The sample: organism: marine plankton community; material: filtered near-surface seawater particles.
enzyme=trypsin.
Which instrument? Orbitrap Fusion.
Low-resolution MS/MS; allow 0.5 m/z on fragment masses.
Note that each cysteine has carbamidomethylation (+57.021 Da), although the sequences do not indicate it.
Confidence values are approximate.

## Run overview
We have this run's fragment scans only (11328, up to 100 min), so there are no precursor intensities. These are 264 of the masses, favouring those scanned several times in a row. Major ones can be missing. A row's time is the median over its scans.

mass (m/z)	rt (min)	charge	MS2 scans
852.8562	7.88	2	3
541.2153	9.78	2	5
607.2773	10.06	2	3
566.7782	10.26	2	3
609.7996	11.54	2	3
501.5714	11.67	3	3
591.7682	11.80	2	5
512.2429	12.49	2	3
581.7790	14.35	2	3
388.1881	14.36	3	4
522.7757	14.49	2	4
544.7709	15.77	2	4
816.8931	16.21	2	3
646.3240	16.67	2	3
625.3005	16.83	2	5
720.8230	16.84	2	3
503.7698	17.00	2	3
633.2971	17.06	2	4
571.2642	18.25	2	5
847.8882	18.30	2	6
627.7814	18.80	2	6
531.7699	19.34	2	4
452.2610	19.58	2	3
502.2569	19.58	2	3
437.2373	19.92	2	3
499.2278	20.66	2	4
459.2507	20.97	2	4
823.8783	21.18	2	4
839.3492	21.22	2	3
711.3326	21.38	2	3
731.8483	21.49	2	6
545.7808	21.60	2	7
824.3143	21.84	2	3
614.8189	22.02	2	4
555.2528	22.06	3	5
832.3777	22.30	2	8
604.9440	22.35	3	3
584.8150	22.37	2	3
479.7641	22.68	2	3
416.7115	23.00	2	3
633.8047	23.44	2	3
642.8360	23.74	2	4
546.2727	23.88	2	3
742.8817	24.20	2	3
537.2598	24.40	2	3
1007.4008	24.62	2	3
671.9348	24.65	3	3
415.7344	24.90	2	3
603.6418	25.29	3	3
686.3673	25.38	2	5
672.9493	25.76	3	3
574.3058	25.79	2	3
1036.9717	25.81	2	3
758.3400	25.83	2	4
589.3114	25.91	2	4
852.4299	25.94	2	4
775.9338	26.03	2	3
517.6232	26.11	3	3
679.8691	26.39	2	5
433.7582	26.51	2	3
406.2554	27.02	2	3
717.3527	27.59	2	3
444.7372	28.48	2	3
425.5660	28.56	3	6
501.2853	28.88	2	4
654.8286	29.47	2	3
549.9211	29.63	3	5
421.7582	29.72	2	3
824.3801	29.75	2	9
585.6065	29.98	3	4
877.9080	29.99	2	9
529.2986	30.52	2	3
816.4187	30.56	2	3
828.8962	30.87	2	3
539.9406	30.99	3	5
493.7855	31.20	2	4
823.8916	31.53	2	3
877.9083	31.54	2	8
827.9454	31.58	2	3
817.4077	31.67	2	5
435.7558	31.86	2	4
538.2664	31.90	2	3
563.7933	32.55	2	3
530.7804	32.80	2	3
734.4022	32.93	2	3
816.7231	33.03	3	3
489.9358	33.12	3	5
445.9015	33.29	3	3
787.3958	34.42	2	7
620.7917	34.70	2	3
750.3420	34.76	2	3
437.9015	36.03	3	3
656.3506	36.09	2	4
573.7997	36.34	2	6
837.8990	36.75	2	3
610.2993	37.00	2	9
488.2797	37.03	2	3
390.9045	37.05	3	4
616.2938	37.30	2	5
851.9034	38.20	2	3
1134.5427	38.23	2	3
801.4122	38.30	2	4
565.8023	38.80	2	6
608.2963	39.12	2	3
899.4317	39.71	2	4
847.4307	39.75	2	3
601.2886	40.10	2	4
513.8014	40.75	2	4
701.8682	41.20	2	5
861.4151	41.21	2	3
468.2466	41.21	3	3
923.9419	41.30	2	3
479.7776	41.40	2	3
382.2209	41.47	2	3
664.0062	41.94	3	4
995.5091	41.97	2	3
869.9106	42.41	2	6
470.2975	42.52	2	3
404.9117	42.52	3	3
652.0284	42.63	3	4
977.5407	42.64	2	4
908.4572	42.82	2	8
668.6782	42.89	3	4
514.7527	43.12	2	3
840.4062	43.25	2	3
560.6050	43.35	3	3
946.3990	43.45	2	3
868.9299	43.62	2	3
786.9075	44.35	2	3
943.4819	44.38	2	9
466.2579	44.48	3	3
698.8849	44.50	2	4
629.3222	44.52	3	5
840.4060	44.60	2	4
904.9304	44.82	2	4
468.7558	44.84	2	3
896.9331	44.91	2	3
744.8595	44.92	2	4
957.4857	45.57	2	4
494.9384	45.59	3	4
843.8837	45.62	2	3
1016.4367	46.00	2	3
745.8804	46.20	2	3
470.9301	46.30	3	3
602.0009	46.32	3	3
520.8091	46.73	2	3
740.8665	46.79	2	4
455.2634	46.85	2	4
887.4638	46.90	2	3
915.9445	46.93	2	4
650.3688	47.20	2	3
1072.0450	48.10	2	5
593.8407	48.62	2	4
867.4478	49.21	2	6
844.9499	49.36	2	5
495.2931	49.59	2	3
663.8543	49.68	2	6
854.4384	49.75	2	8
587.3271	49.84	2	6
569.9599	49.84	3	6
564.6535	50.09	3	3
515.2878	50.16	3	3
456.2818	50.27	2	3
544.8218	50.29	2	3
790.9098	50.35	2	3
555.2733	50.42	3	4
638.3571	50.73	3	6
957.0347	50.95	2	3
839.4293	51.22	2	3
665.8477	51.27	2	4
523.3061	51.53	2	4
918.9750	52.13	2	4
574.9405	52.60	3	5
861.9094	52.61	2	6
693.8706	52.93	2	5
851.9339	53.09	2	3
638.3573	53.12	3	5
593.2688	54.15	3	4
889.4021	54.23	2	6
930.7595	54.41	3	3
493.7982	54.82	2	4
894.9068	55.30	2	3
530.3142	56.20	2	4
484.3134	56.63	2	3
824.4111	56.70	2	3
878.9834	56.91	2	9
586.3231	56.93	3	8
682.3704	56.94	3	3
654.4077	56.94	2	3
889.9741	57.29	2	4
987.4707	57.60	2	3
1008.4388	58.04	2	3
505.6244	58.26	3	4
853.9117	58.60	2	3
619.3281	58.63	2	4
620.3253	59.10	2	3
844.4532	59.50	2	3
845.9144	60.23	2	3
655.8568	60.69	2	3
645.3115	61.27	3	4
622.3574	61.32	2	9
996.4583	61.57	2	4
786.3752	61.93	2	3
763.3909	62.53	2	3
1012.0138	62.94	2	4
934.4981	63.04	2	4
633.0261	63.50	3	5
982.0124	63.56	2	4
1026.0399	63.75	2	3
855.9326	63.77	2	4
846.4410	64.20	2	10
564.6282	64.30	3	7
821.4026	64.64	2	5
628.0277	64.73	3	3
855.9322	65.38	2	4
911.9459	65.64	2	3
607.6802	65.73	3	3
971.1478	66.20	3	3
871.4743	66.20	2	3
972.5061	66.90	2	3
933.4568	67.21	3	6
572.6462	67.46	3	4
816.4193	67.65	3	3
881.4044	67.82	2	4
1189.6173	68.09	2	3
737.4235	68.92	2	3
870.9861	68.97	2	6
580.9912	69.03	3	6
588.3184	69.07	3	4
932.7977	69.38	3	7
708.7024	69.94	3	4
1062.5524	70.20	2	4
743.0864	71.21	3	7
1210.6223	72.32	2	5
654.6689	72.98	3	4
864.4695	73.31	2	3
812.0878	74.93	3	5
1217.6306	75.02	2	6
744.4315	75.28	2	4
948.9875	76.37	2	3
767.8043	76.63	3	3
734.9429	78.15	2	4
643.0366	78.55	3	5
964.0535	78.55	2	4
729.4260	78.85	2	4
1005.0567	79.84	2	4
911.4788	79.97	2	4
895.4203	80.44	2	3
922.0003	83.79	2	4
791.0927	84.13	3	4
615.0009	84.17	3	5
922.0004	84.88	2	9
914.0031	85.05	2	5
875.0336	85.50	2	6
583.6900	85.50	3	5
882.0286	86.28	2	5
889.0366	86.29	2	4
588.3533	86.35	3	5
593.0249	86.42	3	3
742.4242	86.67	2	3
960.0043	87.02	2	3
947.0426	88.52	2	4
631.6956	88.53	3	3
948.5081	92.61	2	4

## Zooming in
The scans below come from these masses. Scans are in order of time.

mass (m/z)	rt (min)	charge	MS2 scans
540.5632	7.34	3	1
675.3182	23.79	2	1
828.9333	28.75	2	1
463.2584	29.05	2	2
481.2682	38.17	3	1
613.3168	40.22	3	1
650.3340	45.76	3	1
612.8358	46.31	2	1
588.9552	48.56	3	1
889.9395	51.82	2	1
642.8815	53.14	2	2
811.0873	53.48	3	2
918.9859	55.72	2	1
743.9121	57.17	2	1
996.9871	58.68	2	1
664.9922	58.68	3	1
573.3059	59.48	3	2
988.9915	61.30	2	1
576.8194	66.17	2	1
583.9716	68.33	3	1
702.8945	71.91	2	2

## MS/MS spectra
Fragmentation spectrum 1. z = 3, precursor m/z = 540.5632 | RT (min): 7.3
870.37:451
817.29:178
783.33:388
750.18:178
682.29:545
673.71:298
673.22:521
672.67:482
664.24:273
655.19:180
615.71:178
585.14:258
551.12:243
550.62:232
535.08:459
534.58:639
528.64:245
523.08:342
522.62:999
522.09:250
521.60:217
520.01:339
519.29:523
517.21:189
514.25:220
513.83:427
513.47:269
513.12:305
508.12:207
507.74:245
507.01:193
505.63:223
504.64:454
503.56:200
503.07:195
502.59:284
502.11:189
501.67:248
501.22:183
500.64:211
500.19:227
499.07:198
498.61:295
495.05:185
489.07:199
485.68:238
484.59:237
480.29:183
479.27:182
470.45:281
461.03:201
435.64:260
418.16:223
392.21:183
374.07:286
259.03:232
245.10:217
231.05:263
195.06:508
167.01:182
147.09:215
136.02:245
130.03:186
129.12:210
Best hit: QM[Oxidation]DETESTYDKEK (very strong)
Fragment ions: 136.02 -> Imm-Y, 147.09 -> y1, 259.03 -> b2-NH3 or y2-NH3, 374.07 -> b3-NH3, 392.21 -> y6²⁺, 435.64 -> y7²⁺, 500.19 -> y8²⁺, 502.11 -> b4-H2O or y4-NH3, 503.07 -> b4-NH3, 519.29 -> y4, 520.01 -> b4, 534.58 -> precursor-H2O³⁺, 550.62 -> y9²⁺, 615.71 -> y10²⁺, 672.67 -> y11²⁺ or b11²⁺, 682.29 -> y5, 750.18 -> b6, 783.33 -> y6, 870.37 -> y7

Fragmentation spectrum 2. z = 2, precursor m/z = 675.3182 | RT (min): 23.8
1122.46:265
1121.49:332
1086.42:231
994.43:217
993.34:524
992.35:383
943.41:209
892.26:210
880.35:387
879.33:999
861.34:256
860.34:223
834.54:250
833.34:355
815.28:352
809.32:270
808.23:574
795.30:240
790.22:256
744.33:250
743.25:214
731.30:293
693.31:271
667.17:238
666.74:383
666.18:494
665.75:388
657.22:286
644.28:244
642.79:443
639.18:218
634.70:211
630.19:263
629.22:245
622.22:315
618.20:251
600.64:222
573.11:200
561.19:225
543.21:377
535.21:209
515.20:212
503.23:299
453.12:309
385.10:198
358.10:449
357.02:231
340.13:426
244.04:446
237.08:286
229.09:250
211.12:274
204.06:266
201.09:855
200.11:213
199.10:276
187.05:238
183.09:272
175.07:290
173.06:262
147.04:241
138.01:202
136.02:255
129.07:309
Best hit: EVELADAEAM[Oxidation]QK (very strong)
Fragment ions: 129.07 -> y1-H2O, 147.04 -> y1, 201.09 -> a2, 211.12 -> b2-H2O, 229.09 -> b2, 340.13 -> b3-H2O, 358.10 -> b3, 453.12 -> b4-H2O, 561.19 -> y10²⁺, 622.22 -> y5, 629.22 -> a6, 639.18 -> b6-H2O, 657.22 -> b6, 666.18 -> precursor-H2O²⁺, 693.31 -> y6, 808.23 -> y7, 809.32 -> y7+i, 861.34 -> y8-H2O, 879.33 -> y8, 880.35 -> y8+i, 992.35 -> y9, 1121.49 -> y10, 1122.46 -> y10+i

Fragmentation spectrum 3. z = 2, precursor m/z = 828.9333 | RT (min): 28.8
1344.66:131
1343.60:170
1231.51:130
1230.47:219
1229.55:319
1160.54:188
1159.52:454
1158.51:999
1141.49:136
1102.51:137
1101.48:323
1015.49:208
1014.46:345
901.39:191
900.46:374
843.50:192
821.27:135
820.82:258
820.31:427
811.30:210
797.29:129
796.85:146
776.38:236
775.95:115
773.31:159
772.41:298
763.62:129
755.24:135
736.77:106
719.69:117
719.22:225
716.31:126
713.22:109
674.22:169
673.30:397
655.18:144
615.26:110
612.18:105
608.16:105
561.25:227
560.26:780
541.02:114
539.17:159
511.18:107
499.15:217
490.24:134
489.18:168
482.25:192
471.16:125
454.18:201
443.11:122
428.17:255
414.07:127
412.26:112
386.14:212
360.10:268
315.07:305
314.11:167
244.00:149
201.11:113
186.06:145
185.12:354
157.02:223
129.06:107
Best hit: IAENAGSNGAVIAENVK (very strong)
Fragment ions: 129.06 -> y1-H2O, 157.02 -> a2, 185.12 -> b2, 314.11 -> b3, 360.10 -> y3, 428.17 -> b4, 471.16 -> a5 or y4-H2O, 489.18 -> y4, 499.15 -> b5, 539.17 -> b6-NH3, 560.26 -> y5, 561.25 -> y5+i, 615.26 -> a7 or y13²⁺, 673.30 -> y6, 674.22 -> y6+i, 736.77 -> y15²⁺, 772.41 -> y7, 773.31 -> y7+i, 797.29 -> b9-NH3, 820.31 -> precursor-H2O²⁺, 843.50 -> y8, 900.46 -> y9, 901.39 -> y9+i, 1014.46 -> y10, 1015.49 -> y10+i, 1101.48 -> y11, 1102.51 -> y11+i, 1141.49 -> y12-NH3, 1158.51 -> y12, 1159.52 -> y12+i, 1229.55 -> y13, 1230.47 -> y13+i, 1343.60 -> y14, 1344.66 -> y14+i

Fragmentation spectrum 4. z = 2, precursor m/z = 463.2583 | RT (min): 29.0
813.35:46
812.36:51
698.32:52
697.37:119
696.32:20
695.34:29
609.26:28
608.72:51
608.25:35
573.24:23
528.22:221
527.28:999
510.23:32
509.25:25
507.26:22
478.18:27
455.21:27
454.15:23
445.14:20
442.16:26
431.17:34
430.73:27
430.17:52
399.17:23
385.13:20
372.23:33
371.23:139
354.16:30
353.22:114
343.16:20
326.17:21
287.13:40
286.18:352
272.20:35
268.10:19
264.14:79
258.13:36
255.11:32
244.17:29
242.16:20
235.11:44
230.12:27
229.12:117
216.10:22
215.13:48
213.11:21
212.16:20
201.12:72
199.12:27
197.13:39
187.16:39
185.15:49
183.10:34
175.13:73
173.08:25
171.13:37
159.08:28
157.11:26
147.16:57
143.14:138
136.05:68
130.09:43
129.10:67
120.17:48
Best hit: LDGIPSAPR (very strong)
Fragment ions: 157.11 -> y1-H2O, 175.13 -> y1, 201.12 -> a2, 229.12 -> b2, 258.13 -> a3, 268.10 -> b3-H2O, 272.20 -> y2, 286.18 -> b3, 326.17 -> y3-NH3, 343.16 -> y3, 371.23 -> a4, 399.17 -> b4, 430.17 -> y4, 478.18 -> b5-H2O, 509.25 -> y5-H2O, 510.23 -> y5-NH3, 527.28 -> y5, 528.22 -> y5+i, 697.37 -> y7, 698.32 -> y7+i, 812.36 -> y8

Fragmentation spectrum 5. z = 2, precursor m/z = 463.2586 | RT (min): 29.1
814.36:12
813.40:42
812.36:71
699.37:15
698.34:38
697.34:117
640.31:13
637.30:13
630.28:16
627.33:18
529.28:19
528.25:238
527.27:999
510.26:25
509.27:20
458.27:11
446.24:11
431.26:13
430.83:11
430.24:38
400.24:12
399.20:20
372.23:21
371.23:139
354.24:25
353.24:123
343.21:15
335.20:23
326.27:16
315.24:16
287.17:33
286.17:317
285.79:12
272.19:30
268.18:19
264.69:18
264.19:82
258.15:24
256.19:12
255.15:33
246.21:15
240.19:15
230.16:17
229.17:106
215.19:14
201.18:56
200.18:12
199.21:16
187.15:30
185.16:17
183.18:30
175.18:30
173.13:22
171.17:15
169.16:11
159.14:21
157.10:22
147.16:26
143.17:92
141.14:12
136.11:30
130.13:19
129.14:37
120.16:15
Same precursor as scan 4 and at about the same time. Recurring here: that scan's b3, b4, y1, y2, y4, y5, y7 and y8.
Best hit: LDGIPSAPR (very strong)
Fragment ions: 157.10 -> y1-H2O, 175.18 -> y1, 201.18 -> a2, 229.17 -> b2, 258.15 -> a3, 264.19 -> y5²⁺, 272.19 -> y2, 286.17 -> b3, 371.23 -> a4, 399.20 -> b4, 430.24 -> y4, 510.26 -> y5-NH3, 527.27 -> y5, 528.25 -> y5+i, 697.34 -> y7, 698.34 -> y7+i, 812.36 -> y8, 813.40 -> y8+i

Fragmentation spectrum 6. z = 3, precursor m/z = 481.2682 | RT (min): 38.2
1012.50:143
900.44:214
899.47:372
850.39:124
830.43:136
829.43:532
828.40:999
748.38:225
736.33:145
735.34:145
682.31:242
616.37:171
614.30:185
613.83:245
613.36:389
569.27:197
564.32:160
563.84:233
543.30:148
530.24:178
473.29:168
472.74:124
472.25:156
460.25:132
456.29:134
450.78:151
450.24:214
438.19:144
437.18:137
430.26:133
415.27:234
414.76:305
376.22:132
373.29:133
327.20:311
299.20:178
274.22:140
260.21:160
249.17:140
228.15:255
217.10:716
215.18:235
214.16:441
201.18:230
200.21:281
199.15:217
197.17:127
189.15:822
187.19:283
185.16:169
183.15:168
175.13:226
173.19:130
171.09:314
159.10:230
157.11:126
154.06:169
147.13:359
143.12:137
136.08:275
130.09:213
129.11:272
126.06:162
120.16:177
Best hit: SEVNLAPDKDLLK (very strong)
Fragment ions: 129.11 -> y1-H2O, 147.13 -> y1, 187.19 -> y3²⁺, 189.15 -> a2, 217.10 -> b2, 260.21 -> y2, 373.29 -> y3, 414.76 -> y7²⁺, 430.26 -> b4, 450.24 -> y8²⁺, 543.30 -> b5, 563.84 -> y10²⁺, 613.36 -> y11²⁺, 616.37 -> y5, 828.40 -> y7, 829.43 -> y7+i, 899.47 -> y8, 900.44 -> y8+i, 1012.50 -> y9

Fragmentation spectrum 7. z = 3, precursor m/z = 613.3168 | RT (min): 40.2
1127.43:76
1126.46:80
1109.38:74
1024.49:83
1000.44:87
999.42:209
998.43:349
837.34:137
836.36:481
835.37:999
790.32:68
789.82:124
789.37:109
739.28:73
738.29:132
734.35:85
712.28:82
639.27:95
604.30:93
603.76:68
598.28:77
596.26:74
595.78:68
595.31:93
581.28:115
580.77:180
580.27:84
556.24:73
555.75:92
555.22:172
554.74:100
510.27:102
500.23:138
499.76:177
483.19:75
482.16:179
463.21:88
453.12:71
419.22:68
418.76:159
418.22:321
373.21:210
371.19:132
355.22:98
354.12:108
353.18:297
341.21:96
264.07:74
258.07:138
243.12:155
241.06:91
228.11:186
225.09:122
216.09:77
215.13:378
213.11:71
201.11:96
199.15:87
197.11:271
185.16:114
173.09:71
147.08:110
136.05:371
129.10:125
Best hit: no peptide assigned

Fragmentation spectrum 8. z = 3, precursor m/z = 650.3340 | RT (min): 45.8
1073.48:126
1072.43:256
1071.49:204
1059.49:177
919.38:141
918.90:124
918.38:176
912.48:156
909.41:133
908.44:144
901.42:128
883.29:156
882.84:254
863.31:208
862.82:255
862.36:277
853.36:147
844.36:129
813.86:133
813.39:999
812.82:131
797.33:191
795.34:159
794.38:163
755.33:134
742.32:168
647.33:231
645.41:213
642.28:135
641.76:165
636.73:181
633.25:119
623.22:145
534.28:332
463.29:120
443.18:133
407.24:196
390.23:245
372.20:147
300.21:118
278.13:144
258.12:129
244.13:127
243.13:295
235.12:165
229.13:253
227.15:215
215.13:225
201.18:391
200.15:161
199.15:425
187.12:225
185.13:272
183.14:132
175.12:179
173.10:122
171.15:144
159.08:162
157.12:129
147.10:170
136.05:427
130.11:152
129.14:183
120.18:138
Best hit: unidentified

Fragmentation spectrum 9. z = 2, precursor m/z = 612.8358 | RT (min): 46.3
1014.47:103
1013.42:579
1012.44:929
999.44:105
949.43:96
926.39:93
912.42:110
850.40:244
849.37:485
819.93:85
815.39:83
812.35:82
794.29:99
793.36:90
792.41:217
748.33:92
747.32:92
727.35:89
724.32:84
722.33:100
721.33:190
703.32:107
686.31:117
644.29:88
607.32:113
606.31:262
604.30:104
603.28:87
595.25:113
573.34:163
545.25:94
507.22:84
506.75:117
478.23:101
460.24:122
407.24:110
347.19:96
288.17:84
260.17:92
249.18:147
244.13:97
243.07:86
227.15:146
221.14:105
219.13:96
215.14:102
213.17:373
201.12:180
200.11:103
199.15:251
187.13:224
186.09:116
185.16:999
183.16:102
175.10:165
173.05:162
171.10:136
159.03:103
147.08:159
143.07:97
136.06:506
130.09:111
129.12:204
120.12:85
Best hit: VIYGADGAAFLK (very strong)
Fragment ions: 120.12 -> Imm-F, 136.06 -> Imm-Y, 147.08 -> y1, 185.16 -> a2, 213.17 -> b2, 260.17 -> y2, 407.24 -> y3, 460.24 -> y4-H2O, 478.23 -> y4, 506.75 -> y10²⁺, 606.31 -> y6, 607.32 -> y6+i, 703.32 -> y7-H2O, 721.33 -> y7, 722.33 -> y7+i, 747.32 -> b8, 792.41 -> y8, 793.36 -> y8+i, 849.37 -> y9, 850.40 -> y9+i, 1012.44 -> y10, 1013.42 -> y10+i

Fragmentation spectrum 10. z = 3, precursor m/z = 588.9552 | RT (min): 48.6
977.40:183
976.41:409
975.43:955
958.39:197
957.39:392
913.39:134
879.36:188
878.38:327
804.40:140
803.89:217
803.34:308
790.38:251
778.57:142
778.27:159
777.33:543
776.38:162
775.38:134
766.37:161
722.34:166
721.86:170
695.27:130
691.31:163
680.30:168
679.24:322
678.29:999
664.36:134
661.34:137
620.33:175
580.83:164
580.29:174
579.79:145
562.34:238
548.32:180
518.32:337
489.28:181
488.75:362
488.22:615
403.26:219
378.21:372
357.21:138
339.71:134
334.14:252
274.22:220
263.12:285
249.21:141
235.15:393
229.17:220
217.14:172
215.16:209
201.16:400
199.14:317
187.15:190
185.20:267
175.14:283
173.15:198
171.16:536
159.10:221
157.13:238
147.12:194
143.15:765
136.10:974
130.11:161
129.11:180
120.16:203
Best hit: AVYVDLEPTVCDEVR (very strong)
Fragment ions: 136.10 -> Imm-Y, 143.15 -> a2, 157.13 -> y1-H2O, 171.16 -> b2, 175.14 -> y1, 274.22 -> y2, 334.14 -> b3, 339.71 -> y5²⁺, 403.26 -> y3, 488.22 -> y8²⁺, 518.32 -> y4, 548.32 -> b5, 661.34 -> b6, 678.29 -> y5, 679.24 -> y5+i, 777.33 -> y6, 778.27 -> y6+i, 790.38 -> b7, 878.38 -> y7, 879.36 -> y7+i, 975.43 -> y8, 976.41 -> y8+i

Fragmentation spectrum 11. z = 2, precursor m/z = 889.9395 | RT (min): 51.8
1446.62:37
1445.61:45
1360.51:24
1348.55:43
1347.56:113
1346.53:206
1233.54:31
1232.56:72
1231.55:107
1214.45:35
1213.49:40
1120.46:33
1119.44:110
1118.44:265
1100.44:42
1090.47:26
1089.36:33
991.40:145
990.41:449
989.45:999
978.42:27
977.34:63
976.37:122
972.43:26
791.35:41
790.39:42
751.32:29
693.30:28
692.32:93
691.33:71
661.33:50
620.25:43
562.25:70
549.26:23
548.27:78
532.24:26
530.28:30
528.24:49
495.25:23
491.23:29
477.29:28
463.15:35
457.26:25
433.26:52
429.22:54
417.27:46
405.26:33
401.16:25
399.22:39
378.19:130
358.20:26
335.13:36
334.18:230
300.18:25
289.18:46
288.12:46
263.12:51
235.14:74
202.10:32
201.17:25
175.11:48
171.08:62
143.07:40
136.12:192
Relative to scan 10, this peptide measures about 14.02 Da heavier. Recurring here: scan 10's b2, b3, b5, b6, b7 and y1. Shifted by that mass: scan 10's y3 to 417.27, y4 to 532.24, y5 to 692.32, y6 to 791.35, y8 to 989.45.
Best hit: AVYVDLEPTVCDE[Methyl]VR (moderate)
Fragment ions: 136.12 -> Imm-Y, 143.07 -> a2, 171.08 -> b2, 175.11 -> y1, 334.18 -> b3, 399.22 -> y3-H2O, 405.26 -> a4, 417.27 -> y3, 433.26 -> b4, 495.25 -> y8²⁺, 530.28 -> b5-H2O, 532.24 -> y4, 548.27 -> b5, 549.26 -> b5+i, 661.33 -> b6, 692.32 -> y5, 693.30 -> y5+i, 790.39 -> b7, 791.35 -> y6, 972.43 -> y8-NH3, 989.45 -> y8, 990.41 -> y8+i, 1100.44 -> y9-H2O, 1118.44 -> y9, 1119.44 -> y9+i, 1213.49 -> y10-H2O, 1214.45 -> y10-H2O+i, 1231.55 -> y10, 1232.56 -> y10+i, 1346.53 -> y11, 1347.56 -> y11+i, 1445.61 -> y12, 1446.62 -> y12+i

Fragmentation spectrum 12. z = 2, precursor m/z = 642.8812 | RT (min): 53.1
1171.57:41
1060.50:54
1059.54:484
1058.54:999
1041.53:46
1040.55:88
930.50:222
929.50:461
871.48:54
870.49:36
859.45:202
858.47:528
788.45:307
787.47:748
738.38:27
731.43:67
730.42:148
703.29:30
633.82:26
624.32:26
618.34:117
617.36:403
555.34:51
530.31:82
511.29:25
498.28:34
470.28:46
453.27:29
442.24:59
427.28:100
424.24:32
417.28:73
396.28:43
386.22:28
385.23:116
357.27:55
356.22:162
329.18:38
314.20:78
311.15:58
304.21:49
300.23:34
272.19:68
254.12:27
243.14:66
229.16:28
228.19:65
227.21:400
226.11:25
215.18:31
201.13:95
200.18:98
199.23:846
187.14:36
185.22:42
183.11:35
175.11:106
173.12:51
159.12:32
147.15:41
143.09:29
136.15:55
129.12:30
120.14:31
Best hit: LIEAAGISLIER (very strong)
Fragment ions: 175.11 -> y1, 199.23 -> a2, 227.21 -> b2, 304.21 -> y2, 356.22 -> b3, 357.27 -> b3+i, 385.23 -> y7-H2O²⁺, 417.28 -> y3, 427.28 -> b4, 470.28 -> a5, 498.28 -> b5, 530.31 -> y4, 555.34 -> b6, 617.36 -> y5, 618.34 -> y5+i, 633.82 -> precursor-H2O²⁺, 730.42 -> y6, 731.43 -> y6+i, 787.47 -> y7, 788.45 -> y7+i, 858.47 -> y8, 859.45 -> y8+i, 929.50 -> y9, 930.50 -> y9+i, 1040.55 -> y10-H2O, 1058.54 -> y10, 1059.54 -> y10+i, 1171.57 -> y11

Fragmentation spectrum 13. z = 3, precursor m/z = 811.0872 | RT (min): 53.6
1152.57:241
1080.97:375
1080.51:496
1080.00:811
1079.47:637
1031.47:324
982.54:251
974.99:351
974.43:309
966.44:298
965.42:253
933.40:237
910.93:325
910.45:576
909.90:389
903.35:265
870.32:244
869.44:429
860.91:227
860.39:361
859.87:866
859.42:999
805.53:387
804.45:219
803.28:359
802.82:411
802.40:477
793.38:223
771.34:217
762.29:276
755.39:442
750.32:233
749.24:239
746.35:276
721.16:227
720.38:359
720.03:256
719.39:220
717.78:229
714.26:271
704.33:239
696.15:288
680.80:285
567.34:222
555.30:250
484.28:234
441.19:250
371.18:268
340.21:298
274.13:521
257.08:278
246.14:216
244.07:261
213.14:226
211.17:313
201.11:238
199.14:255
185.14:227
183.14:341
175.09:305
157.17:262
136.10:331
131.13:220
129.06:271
Best hit: LCPIETPEGPNAGLINSLATHAR (very strong)
Fragment ions: 157.17 -> y1-H2O, 175.09 -> y1, 246.14 -> y2, 274.13 -> b2, 371.18 -> b3, 484.28 -> y4 or b4, 555.30 -> y5, 714.26 -> b6, 717.78 -> y14²⁺, 720.38 -> y21³⁺, 746.35 -> y15²⁺, 755.39 -> y7, 793.38 -> b7-H2O, 859.42 -> y17²⁺, 869.44 -> y8, 870.32 -> y8+i, 910.45 -> y18²⁺, 974.43 -> y19²⁺ or b19²⁺, 982.54 -> y9, 1031.47 -> y20²⁺, 1080.00 -> y21²⁺, 1152.57 -> y11

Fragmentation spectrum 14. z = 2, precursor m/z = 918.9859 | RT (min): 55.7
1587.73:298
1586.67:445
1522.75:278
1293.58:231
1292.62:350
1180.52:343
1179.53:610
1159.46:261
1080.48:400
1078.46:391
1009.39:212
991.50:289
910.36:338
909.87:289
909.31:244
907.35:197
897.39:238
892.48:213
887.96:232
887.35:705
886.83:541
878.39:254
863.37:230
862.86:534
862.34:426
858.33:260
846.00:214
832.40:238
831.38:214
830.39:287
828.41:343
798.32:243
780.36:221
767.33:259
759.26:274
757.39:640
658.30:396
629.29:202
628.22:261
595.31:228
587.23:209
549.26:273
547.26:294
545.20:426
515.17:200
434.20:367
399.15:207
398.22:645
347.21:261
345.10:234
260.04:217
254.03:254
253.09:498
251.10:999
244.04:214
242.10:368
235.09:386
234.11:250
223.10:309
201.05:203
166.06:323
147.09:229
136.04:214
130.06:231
Best hit: no peptide assigned

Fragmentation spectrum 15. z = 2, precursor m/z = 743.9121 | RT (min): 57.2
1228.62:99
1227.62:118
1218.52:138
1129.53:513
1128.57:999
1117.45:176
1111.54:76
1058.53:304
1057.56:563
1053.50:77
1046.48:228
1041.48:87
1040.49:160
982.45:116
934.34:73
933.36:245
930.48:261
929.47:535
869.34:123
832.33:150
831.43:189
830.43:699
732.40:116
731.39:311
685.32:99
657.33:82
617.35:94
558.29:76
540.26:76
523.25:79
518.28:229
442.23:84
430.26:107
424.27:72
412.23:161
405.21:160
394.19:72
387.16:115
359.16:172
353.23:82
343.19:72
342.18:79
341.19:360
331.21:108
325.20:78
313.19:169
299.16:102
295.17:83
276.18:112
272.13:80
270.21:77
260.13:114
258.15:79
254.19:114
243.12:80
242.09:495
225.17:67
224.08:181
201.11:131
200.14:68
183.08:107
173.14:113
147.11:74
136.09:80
Best hit: ASTVAQVVNVLEEK (very strong)
Fragment ions: 147.11 -> y1, 242.09 -> b3-H2O, 258.15 -> y2-H2O, 260.13 -> b3, 276.18 -> y2, 331.21 -> a4, 341.19 -> b4-H2O, 359.16 -> b4, 387.16 -> y3-H2O, 405.21 -> y3, 412.23 -> b5-H2O, 430.26 -> b5, 518.28 -> y4, 540.26 -> b6-H2O, 558.29 -> b6, 617.35 -> y5, 657.33 -> b7, 731.39 -> y6, 732.40 -> y6+i, 830.43 -> y7, 831.43 -> y7+i, 929.47 -> y8, 930.48 -> y8+i, 1057.56 -> y9, 1058.53 -> y9+i, 1111.54 -> y10-NH3, 1128.57 -> y10, 1129.53 -> y10+i, 1227.62 -> y11, 1228.62 -> y11+i

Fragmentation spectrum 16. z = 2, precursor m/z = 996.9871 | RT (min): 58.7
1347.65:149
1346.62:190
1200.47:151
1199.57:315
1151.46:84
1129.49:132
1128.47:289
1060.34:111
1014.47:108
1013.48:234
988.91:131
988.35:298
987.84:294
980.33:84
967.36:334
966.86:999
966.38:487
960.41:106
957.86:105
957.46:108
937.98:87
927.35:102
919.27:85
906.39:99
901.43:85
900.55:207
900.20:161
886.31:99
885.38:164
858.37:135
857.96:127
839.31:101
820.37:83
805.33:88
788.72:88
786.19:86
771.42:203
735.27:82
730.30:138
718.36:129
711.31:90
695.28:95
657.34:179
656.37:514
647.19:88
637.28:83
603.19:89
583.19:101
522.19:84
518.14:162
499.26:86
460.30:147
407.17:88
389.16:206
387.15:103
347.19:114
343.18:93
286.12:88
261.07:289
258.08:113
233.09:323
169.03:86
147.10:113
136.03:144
Best hit: M[Oxidation]IQEEFADLEDPVLTAR (very strong)
Fragment ions: 233.09 -> a2, 261.07 -> b2, 347.19 -> y3, 389.16 -> b3, 460.30 -> y4, 518.14 -> b4, 647.19 -> b5, 656.37 -> y6, 657.34 -> y6+i, 771.42 -> y7, 900.55 -> y8, 901.43 -> y8+i, 980.33 -> b8, 987.84 -> precursor-H2O²⁺, 1013.48 -> y9, 1014.47 -> y9+i, 1128.47 -> y10, 1129.49 -> y10+i, 1199.57 -> y11, 1200.47 -> y11+i, 1346.62 -> y12, 1347.65 -> y12+i

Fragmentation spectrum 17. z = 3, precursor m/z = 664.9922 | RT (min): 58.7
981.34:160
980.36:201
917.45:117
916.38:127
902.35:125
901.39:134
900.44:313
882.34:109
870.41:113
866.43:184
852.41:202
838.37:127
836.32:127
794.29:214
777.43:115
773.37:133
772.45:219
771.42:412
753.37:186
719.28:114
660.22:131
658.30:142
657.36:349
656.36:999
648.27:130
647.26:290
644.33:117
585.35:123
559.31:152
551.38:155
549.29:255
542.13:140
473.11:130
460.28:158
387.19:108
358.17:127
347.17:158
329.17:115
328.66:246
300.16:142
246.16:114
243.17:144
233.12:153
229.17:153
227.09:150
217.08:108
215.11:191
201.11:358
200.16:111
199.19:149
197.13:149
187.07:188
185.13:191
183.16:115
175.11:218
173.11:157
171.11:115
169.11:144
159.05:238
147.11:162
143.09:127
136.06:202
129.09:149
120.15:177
Same neutral mass as scan 16, at another charge and at about the same time. Recurring here: that scan's b5, b8, y3, y4, y6, y7 and y8.
Best hit: M[Oxidation]IQEEFADLEDPVLTAR (very strong)
Fragment ions: 120.15 -> Imm-F, 175.11 -> y1, 233.12 -> a2, 246.16 -> y2, 328.66 -> y6²⁺, 347.17 -> y3, 460.28 -> y4, 559.31 -> y5, 647.26 -> b5, 648.27 -> b5+i, 656.36 -> y6, 657.36 -> y6+i, 753.37 -> y7-H2O, 771.42 -> y7, 772.45 -> y7+i, 794.29 -> b6, 900.44 -> y8, 901.39 -> y8+i, 980.36 -> b8, 981.34 -> b8+i

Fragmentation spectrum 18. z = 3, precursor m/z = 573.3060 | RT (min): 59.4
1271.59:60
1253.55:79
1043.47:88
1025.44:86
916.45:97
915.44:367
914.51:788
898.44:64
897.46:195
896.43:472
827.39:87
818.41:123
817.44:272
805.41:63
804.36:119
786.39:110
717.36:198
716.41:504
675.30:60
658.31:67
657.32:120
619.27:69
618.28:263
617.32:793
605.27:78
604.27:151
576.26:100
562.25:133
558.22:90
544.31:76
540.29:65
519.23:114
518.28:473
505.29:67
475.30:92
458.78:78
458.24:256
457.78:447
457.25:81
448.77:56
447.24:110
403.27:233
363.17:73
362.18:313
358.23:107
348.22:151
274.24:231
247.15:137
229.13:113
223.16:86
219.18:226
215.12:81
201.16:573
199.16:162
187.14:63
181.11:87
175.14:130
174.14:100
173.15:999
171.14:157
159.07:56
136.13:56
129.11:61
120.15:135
Best hit: TVFVDLEPTVVDEVR (very strong)
Fragment ions: 120.15 -> Imm-F, 173.15 -> a2, 175.14 -> y1, 201.16 -> b2, 274.24 -> y2, 348.22 -> b3, 403.27 -> y3, 447.24 -> b4, 448.77 -> y8-H2O²⁺, 457.78 -> y8²⁺, 518.28 -> y4, 519.23 -> y4+i, 544.31 -> b5-H2O, 562.25 -> b5, 617.32 -> y5, 618.28 -> y5+i, 657.32 -> b6-H2O, 675.30 -> b6, 716.41 -> y6, 717.36 -> y6+i, 786.39 -> b7-H2O, 804.36 -> b7, 805.41 -> b7+i, 817.44 -> y7, 818.41 -> y7+i, 914.51 -> y8, 915.44 -> y8+i, 1043.47 -> y9, 1271.59 -> y11

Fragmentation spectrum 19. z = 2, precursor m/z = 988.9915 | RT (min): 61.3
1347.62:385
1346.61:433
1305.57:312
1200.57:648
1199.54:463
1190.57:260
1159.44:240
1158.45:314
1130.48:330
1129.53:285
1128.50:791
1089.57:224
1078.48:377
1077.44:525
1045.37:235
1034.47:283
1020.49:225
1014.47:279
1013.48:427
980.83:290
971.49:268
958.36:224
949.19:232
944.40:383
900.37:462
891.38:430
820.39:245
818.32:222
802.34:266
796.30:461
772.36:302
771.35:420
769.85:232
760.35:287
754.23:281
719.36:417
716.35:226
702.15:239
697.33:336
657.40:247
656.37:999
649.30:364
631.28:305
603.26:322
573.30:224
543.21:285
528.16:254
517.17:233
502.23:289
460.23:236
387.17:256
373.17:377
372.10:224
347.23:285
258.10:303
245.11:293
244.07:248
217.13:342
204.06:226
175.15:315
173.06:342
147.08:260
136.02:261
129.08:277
Compared with scan 17, this peptide measures about 15.99 Da lighter. Shared peaks include scan 17's y1, y3, y4, y6, y7 and y8. Shifted by that mass: that scan's b5 to 631.28.
Best hit: MIQEEFADLEDPVLTAR (very strong)
Fragment ions: 175.15 -> y1, 217.13 -> a2, 245.11 -> b2, 347.23 -> y3, 373.17 -> b3, 460.23 -> y4, 502.23 -> b4, 631.28 -> b5, 656.37 -> y6, 657.40 -> y6+i, 760.35 -> b6-H2O, 771.35 -> y7, 900.37 -> y8, 1013.48 -> y9, 1014.47 -> y9+i, 1077.44 -> b9, 1078.48 -> b9+i, 1128.50 -> y10, 1129.53 -> y10+i, 1199.54 -> y11, 1346.61 -> y12, 1347.62 -> y12+i

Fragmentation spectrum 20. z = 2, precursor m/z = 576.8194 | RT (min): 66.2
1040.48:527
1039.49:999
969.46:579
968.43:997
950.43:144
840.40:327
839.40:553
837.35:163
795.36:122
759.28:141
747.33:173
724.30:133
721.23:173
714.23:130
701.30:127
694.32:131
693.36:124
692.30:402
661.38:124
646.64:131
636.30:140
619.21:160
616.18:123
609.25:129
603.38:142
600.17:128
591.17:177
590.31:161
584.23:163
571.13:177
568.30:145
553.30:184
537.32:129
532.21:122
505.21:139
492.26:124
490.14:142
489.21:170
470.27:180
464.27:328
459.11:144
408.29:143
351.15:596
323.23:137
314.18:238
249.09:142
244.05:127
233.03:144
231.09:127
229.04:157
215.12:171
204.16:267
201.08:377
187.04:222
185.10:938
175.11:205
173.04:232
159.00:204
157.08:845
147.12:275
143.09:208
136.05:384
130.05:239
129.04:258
Best hit: IAEFDILFGK (very strong)
Fragment ions: 129.04 -> y1-H2O, 147.12 -> y1, 157.08 -> a2, 185.10 -> b2, 187.04 -> y2-NH3, 204.16 -> y2, 314.18 -> b3, 351.15 -> y3, 464.27 -> y4, 692.30 -> y6, 693.36 -> y6+i, 839.40 -> y7, 840.40 -> y7+i, 950.43 -> y8-H2O, 968.43 -> y8, 969.46 -> y8+i, 1039.49 -> y9, 1040.48 -> y9+i

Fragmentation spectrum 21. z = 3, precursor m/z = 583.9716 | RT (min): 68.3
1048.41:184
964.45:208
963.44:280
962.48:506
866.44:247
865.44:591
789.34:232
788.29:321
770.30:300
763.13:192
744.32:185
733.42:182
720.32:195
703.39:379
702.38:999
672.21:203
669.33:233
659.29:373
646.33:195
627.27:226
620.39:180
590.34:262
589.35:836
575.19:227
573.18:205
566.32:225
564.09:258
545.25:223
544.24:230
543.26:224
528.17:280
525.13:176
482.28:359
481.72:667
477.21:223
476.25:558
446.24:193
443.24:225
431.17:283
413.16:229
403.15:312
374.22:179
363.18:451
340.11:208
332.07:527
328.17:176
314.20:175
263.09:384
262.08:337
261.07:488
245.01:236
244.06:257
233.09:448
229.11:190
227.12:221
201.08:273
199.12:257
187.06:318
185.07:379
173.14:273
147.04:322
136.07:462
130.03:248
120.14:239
Best hit: MEAVLDEPYILLTDK (very strong)
Fragment ions: 130.03 -> y1-NH3, 136.07 -> Imm-Y, 147.04 -> y1, 233.09 -> a2, 244.06 -> y2-H2O or b2-NH3, 261.07 -> b2, 262.08 -> y2, 332.07 -> b3, 363.18 -> y3, 413.16 -> b4-H2O, 431.17 -> b4, 443.24 -> b8²⁺, 476.25 -> y4, 477.21 -> y4+i, 481.72 -> y8²⁺, 544.24 -> b5, 589.35 -> y5, 590.34 -> y5+i, 659.29 -> b6, 702.38 -> y6, 703.39 -> y6+i, 788.29 -> b7, 865.44 -> y7, 866.44 -> y7+i, 962.48 -> y8, 963.44 -> y8+i, 1048.41 -> b9

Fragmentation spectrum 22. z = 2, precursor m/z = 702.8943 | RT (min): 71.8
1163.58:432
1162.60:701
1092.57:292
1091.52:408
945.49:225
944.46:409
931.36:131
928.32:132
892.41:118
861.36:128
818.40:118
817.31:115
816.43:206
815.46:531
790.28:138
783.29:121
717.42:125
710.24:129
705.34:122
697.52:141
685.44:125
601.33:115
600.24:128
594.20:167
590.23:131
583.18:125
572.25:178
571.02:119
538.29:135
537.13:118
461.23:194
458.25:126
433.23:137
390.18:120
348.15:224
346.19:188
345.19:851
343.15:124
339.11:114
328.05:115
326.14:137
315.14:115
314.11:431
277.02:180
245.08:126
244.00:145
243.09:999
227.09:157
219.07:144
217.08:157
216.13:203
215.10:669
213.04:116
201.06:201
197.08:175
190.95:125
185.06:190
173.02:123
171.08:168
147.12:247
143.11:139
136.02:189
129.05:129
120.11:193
Best hit: GGKSMEDILTLLK (strong)
Fragment ions: 129.05 -> y1-H2O, 147.12 -> y1, 215.10 -> a3, 243.09 -> b3, 433.23 -> a5, 461.23 -> b5, 538.29 -> y9²⁺, 572.25 -> b6-H2O, 590.23 -> b6, 705.34 -> b7, 815.46 -> y7, 816.43 -> y7+i, 818.40 -> b8, 931.36 -> b9, 944.46 -> y8, 945.49 -> y8+i, 1162.60 -> y10, 1163.58 -> y10+i

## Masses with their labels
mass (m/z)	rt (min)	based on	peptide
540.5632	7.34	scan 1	QM[Oxidation]DETESTYDKEK
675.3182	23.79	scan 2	EVELADAEAM[Oxidation]QK
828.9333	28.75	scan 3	IAENAGSNGAVIAENVK
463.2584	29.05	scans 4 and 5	LDGIPSAPR
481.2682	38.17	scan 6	SEVNLAPDKDLLK
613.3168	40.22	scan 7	unknown
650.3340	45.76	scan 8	unknown
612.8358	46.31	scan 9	VIYGADGAAFLK
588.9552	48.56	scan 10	AVYVDLEPTVCDEVR
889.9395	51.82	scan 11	AVYVDLEPTVCDE[Methyl]VR (uncertain)
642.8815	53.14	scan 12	LIEAAGISLIER
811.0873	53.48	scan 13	LCPIETPEGPNAGLINSLATHAR
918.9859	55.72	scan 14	unknown
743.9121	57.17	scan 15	ASTVAQVVNVLEEK
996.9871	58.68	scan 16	M[Oxidation]IQEEFADLEDPVLTAR
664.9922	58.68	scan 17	M[Oxidation]IQEEFADLEDPVLTAR
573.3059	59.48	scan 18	TVFVDLEPTVVDEVR
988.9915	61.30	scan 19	MIQEEFADLEDPVLTAR
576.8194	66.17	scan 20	IAEFDILFGK
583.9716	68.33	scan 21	MEAVLDEPYILLTDK
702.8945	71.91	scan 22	GGKSMEDILTLLK